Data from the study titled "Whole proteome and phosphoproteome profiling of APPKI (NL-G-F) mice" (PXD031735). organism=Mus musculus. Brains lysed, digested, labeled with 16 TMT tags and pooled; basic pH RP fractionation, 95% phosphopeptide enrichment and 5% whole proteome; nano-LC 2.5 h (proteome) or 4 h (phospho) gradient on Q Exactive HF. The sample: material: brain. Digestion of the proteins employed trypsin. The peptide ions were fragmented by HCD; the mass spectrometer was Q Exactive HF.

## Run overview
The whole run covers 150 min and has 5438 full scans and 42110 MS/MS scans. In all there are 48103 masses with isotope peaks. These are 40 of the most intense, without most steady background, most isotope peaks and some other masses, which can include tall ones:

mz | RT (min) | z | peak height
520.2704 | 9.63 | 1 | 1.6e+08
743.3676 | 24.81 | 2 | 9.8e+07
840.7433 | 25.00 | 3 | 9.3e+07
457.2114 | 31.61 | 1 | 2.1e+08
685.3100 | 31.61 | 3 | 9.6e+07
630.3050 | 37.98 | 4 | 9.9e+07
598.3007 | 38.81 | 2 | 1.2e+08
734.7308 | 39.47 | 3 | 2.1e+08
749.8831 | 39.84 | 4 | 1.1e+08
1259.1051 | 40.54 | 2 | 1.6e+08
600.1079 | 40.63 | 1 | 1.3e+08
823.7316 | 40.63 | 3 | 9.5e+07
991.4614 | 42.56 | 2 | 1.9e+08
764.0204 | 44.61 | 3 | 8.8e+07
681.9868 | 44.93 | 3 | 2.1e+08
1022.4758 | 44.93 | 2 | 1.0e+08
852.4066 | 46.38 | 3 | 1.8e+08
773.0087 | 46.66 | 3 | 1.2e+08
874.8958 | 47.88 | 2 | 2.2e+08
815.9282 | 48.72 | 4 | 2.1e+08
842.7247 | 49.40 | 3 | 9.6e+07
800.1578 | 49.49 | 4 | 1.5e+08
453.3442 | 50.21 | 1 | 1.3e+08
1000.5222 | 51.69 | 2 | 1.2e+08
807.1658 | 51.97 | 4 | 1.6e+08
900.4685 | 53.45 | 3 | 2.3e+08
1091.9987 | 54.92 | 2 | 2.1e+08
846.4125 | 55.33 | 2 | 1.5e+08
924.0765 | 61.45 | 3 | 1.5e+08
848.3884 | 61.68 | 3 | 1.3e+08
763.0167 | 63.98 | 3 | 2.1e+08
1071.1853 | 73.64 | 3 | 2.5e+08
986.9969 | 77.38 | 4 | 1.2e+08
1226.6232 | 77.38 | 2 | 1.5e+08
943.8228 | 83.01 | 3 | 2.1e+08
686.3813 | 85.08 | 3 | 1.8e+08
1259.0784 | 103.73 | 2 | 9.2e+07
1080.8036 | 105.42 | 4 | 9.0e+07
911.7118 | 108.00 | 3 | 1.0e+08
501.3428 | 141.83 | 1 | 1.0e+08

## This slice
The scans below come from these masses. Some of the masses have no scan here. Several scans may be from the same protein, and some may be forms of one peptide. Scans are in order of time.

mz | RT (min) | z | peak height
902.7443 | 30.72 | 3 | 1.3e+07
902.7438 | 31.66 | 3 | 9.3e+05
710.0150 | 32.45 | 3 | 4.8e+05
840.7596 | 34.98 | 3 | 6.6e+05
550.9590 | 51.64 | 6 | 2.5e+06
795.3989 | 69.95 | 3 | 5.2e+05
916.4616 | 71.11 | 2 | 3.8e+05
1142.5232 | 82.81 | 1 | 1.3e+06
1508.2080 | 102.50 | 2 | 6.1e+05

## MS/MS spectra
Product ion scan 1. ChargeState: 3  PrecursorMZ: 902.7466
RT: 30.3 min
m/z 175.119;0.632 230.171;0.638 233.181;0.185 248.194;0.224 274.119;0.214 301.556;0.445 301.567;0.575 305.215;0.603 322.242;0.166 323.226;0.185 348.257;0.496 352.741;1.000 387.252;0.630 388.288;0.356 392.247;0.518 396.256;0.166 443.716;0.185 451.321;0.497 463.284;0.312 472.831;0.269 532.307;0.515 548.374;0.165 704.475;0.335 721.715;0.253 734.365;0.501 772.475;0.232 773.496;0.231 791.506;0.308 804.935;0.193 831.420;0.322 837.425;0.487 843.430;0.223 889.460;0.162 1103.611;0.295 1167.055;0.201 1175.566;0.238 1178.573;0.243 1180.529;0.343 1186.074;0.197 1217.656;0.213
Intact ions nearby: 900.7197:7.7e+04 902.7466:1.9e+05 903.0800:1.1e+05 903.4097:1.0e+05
Matched peaks:
352.74	y3++
175.12	y1
387.25	y4-H3PO4++
305.22	cleaved tag
392.25	b1
532.31	b3-H3PO4
734.37	b5-H3PO4
1180.53	b9-H3PO4
704.48	y3
463.28	b2
1103.61	y7-H3PO4
773.50	y4-H3PO4
1217.66	y8-H3PO4
Putative peptide: [+304.2071]-SAS[+79.9663]SDTSEELNSQDS[+79.9663]PK[+304.2071]R [toss-up, 60%] or [+304.2071]-SASS[+79.9663]DTSEELNSQDS[+79.9663]PK[+304.2071]R [long shot, 20%] or [+304.2071]-SAS[+79.9663]SDTSEELNS[+79.9663]QDSPK[+304.2071]R [long shot, 10%]
The fragments leave the site open.

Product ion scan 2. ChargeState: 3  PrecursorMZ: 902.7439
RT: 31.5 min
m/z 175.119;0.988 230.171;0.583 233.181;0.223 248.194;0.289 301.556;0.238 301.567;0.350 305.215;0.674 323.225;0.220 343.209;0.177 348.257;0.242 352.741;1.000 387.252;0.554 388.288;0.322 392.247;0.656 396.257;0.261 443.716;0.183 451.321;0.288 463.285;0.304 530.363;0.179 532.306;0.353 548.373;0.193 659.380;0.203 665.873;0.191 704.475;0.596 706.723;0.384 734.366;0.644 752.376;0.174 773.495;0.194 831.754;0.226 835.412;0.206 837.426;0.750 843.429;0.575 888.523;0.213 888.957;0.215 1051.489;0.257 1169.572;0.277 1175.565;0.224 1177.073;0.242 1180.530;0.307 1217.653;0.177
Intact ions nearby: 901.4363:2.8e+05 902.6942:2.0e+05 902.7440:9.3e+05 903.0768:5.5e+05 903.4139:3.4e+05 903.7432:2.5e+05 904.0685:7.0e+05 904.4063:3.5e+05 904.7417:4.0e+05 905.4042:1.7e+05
Matched peaks:
352.74	y3++
175.12	y1
305.22	cleaved tag
392.25	b1
734.37	b5-H3PO4
704.48	y3
387.25	y4-H3PO4++
532.31	b3-H3PO4
1180.53	b9-H3PO4
463.29	b2
1051.49	b8-H3PO4
888.96	y13-H3PO4++
888.52	y5-H3PO4
835.41	b6-H3PO4
773.50	y4-H3PO4
665.87	y9-H3PO4++
530.36	internal-PK[+304.2071]
1217.65	y8-H3PO4
Putative peptide: [+304.2071]-SAS[+79.9663]SDTSEELNSQDS[+79.9663]PK[+304.2071]R [likely, 65%] or [+304.2071]-SASS[+79.9663]DTSEELNSQDS[+79.9663]PK[+304.2071]R [long shot, 15%] or [+304.2071]-SASSDT[+79.9663]SEELNSQDS[+79.9663]PK[+304.2071]R [long shot, 10%] or [+304.2071]-SASSDTS[+79.9663]EELNSQDS[+79.9663]PK[+304.2071]R [long shot, 5%]
The fragments leave the site open.

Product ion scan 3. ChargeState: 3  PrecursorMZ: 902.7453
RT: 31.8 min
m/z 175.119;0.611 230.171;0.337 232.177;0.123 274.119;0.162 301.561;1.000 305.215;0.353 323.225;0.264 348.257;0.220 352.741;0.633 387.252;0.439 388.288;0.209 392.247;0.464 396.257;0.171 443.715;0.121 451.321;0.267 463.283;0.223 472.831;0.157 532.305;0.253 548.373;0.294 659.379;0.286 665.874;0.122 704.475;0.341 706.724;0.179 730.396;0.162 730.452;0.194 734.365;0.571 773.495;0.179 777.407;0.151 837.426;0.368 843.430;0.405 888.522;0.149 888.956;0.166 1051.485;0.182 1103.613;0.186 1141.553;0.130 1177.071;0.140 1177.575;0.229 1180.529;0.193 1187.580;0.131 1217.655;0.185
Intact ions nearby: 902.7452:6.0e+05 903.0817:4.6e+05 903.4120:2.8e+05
Matched peaks:
352.74	y3++
175.12	y1
734.37	b5-H3PO4
392.25	b1
387.25	y4-H3PO4++
305.22	cleaved tag
704.48	y3
532.31	b3-H3PO4
463.28	b2
1180.53	b9-H3PO4
1103.61	y7-H3PO4
1217.66	y8-H3PO4
1051.49	b8-H3PO4
773.50	y4-H3PO4
888.96	y13-H3PO4++
730.40	y10-H3PO4++
888.52	y5-H3PO4
665.87	y9-H3PO4++
Putative peptide: [+304.2071]-SAS[+79.9663]SDTSEELNSQDS[+79.9663]PK[+304.2071]R [likely, 70%] or [+304.2071]-SASS[+79.9663]DTSEELNSQDS[+79.9663]PK[+304.2071]R [long shot, 30%]
The fragments leave the site open.

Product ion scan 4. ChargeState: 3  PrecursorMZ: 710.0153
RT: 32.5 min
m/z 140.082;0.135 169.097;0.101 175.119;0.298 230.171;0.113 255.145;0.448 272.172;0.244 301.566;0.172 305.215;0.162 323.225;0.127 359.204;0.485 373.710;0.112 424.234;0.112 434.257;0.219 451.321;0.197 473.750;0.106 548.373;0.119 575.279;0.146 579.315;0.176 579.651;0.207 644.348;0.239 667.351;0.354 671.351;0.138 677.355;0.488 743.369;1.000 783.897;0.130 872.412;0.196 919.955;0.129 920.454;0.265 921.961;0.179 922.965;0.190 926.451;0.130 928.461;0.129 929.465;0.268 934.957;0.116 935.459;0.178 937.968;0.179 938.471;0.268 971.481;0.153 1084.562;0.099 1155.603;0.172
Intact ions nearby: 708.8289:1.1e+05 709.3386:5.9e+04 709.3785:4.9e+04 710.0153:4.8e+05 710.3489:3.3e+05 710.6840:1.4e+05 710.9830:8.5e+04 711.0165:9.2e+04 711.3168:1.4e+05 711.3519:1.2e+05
Matched peaks:
743.37	y7
677.36	precursor-H3PO4+++
359.20	y3
255.15	y2-NH3
175.12	y1
272.17	y2
644.35	b9-H3PO4++
434.26	b1
872.41	y8
1155.60	y11
305.22	cleaved tag
971.48	y9
575.28	y5
373.71	b4-H3PO4++
473.75	b6-H3PO4++
169.10	internal-PA
1084.56	y10
Putative peptide: [+304.2071]-ES[+79.9663]SREALVEPASESPR [toss-up, 55%] or [+304.2071]-ESS[+79.9663]REALVEPASESPR [toss-up, 45%]
The fragments leave the site open.

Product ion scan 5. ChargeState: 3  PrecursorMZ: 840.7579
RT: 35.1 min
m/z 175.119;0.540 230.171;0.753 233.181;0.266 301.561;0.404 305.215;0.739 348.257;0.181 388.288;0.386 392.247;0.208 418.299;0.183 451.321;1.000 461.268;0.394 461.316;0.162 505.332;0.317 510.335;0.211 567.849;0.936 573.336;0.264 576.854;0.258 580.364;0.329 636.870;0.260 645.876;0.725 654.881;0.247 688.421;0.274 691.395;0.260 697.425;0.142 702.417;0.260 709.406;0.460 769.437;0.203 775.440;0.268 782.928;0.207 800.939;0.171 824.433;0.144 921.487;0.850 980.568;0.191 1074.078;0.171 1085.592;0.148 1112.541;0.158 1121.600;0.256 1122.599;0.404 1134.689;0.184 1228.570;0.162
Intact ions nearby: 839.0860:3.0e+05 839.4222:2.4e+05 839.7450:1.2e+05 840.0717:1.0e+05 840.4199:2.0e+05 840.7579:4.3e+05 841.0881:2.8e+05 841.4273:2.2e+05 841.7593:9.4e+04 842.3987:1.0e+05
Matched peaks:
451.32	y1
567.85	b5-H3PO4++
921.49	y5
305.22	cleaved tag
709.41	y3
580.36	y2
691.40	y3-H2O
1121.60	y7
510.34	b4-H3PO4++
1134.69	b5-H3PO4
461.32	b1
824.43	y4
Putative peptide: [+304.2071]-RK[+304.2071]GS[+79.9663]DS[+79.9663]SIPDEEK[+304.2071] [likely, 75%] or [+304.2071]-RK[+304.2071]GS[+79.9663]DSS[+79.9663]IPDEEK[+304.2071] [long shot, 25%]
The fragments leave the site open.

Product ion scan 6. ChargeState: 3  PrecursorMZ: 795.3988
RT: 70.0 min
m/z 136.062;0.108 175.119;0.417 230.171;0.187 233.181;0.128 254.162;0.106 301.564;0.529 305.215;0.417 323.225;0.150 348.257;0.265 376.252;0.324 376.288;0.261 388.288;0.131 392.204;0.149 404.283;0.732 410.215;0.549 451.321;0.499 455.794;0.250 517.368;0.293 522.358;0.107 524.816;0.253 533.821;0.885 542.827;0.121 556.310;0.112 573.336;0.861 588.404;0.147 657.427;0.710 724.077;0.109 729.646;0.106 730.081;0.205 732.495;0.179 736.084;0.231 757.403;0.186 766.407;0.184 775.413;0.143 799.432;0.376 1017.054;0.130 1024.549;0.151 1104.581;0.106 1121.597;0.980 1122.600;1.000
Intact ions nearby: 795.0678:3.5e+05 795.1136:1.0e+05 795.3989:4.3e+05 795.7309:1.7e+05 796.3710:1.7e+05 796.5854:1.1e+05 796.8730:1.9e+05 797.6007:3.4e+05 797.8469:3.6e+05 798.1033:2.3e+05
Matched peaks:
1122.60	y10 13C
1121.60	y10
573.34	y5
404.28	b1
657.43	b4-H3PO4
305.22	cleaved tag
175.12	y1
799.43	y7
517.37	b2
376.29	a1
455.79	b6-H3PO4++
1024.55	y9
588.40	b3
556.31	y5-NH3
254.16	internal-PR
Putative peptide: [+304.2071]-VLAS[+79.9663]PRSS[+79.9663]PPQPEPSTLR picked at isotope +1 [very likely, 85%] or [+304.2071]-VLAS[+79.9663]PRS[+79.9663]SPPQPEPSTLR picked at isotope +1 [long shot, 10%]
The fragments leave the site open.

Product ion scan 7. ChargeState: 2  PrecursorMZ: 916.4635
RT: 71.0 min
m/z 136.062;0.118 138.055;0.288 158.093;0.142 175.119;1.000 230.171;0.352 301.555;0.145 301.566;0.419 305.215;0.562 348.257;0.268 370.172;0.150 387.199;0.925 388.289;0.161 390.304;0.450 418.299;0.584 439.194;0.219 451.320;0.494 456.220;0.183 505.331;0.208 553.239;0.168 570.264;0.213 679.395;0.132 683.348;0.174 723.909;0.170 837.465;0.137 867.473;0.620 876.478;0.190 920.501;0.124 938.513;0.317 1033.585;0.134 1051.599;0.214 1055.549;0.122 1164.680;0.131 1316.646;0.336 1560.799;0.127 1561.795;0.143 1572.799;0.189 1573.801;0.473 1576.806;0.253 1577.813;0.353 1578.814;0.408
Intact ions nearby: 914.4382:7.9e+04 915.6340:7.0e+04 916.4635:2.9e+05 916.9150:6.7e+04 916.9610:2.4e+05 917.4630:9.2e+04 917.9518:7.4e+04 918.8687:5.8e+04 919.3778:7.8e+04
Matched peaks:
175.12	y1
387.20	y3
867.47	precursor-H3PO4++
418.30	b1
305.22	cleaved tag
390.30	a1
1316.65	y13-H3PO4
938.51	b7
439.19	y7-NH3++
1051.60	b8
570.26	y5-H3PO4
505.33	b2
456.22	y4-H3PO4
683.35	y6-H3PO4
370.17	y3-NH3
158.09	y1-NH3
837.47	b6
1033.59	b8-H2O
679.40	b4
1164.68	b9
920.50	b7-H2O
1055.55	y10-H3PO4
Putative peptide: [+304.2071]-LSSSSATLLNS[+79.9663]PDR [near certain, 99%]

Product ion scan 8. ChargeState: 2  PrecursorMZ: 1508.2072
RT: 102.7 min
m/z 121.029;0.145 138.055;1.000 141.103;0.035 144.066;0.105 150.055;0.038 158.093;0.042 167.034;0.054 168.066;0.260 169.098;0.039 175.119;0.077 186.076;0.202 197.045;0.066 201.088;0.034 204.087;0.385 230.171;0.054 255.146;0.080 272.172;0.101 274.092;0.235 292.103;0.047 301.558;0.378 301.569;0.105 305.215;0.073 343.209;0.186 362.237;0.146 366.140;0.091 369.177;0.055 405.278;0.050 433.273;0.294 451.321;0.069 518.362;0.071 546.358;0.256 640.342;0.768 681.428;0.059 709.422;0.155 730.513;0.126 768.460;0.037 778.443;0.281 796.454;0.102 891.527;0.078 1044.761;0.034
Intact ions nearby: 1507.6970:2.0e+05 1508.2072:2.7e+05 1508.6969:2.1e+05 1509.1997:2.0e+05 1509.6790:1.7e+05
Matched peaks:
640.34	y6
433.27	b2
778.44	b5-H2O
546.36	b3
343.21	y3
709.42	b4
362.24	b1
796.45	b5
272.17	y2
255.15	y2-NH3
891.53	b6-H2O
175.12	y1
305.22	cleaved tag
518.36	a3
681.43	a4
369.18	internal-PAEA
405.28	a2
158.09	y1-NH3
169.10	internal-PA
768.46	a5
141.10	internal-PA-CO
201.09	internal-AE
Putative peptide: [+304.2071]-GAIYSIPISEDGGGGSST[+79.9663]PEDPAEAPR picked at isotope +1 [long shot, 30%] or [+304.2071]-GAIYSIPIS[+79.9663]EDGGGGSSTPEDPAEAPR picked at isotope +1 [long shot, 20%] or [+304.2071]-GAIYSIPISEDGGGGSS[+79.9663]TPEDPAEAPR picked at isotope +1 [long shot, 15%] or [+304.2071]-GAIYSIPISEDGGGGS[+79.9663]STPEDPAEAPR picked at isotope +1 [long shot, 15%]
The fragments leave the site open.

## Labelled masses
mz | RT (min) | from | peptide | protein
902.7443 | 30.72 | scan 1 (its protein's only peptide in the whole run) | [+304.2071]-SAS[+79.9663]SDTSEELNSQDS[+79.9663]PK[+304.2071]R (site uncertain) | Nherf1 (rests on one peptide)
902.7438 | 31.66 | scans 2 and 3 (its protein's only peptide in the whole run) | [+304.2071]-SAS[+79.9663]SDTSEELNSQDS[+79.9663]PK[+304.2071]R (site uncertain) | Nherf1 (rests on one peptide)
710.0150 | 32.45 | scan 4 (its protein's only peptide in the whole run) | [+304.2071]-ES[+79.9663]SREALVEPASESPR (site uncertain) | Nherf1 (rests on one peptide)
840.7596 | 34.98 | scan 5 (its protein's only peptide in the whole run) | [+304.2071]-RK[+304.2071]GS[+79.9663]DS[+79.9663]SIPDEEK[+304.2071] (site uncertain) | Jmjd1c (rests on one peptide)
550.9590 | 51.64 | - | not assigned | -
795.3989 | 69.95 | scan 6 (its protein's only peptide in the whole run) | [+304.2071]-VLAS[+79.9663]PRSS[+79.9663]PPQPEPSTLR picked at isotope +1 (site uncertain) | Zscan18 (rests on one peptide)
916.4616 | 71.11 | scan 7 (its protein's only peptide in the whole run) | [+304.2071]-LSSSSATLLNS[+79.9663]PDR | Map7 (rests on one peptide)
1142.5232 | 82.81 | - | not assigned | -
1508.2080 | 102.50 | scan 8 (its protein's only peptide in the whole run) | [+304.2071]-GAIYSIPISEDGGGGSST[+79.9663]PEDPAEAPR picked at isotope +1 (only a guess) | Bcan, if the peptide is right (rests on one peptide)

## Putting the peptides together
- Scans 1, 2, 3 and 4: 2 peptides of Na(+)/H(+) exchange regulatory cofactor NHE-RF1 (Nherf1, P70441). These scans cover residues 262-277 and 283-300 of its 355 residues.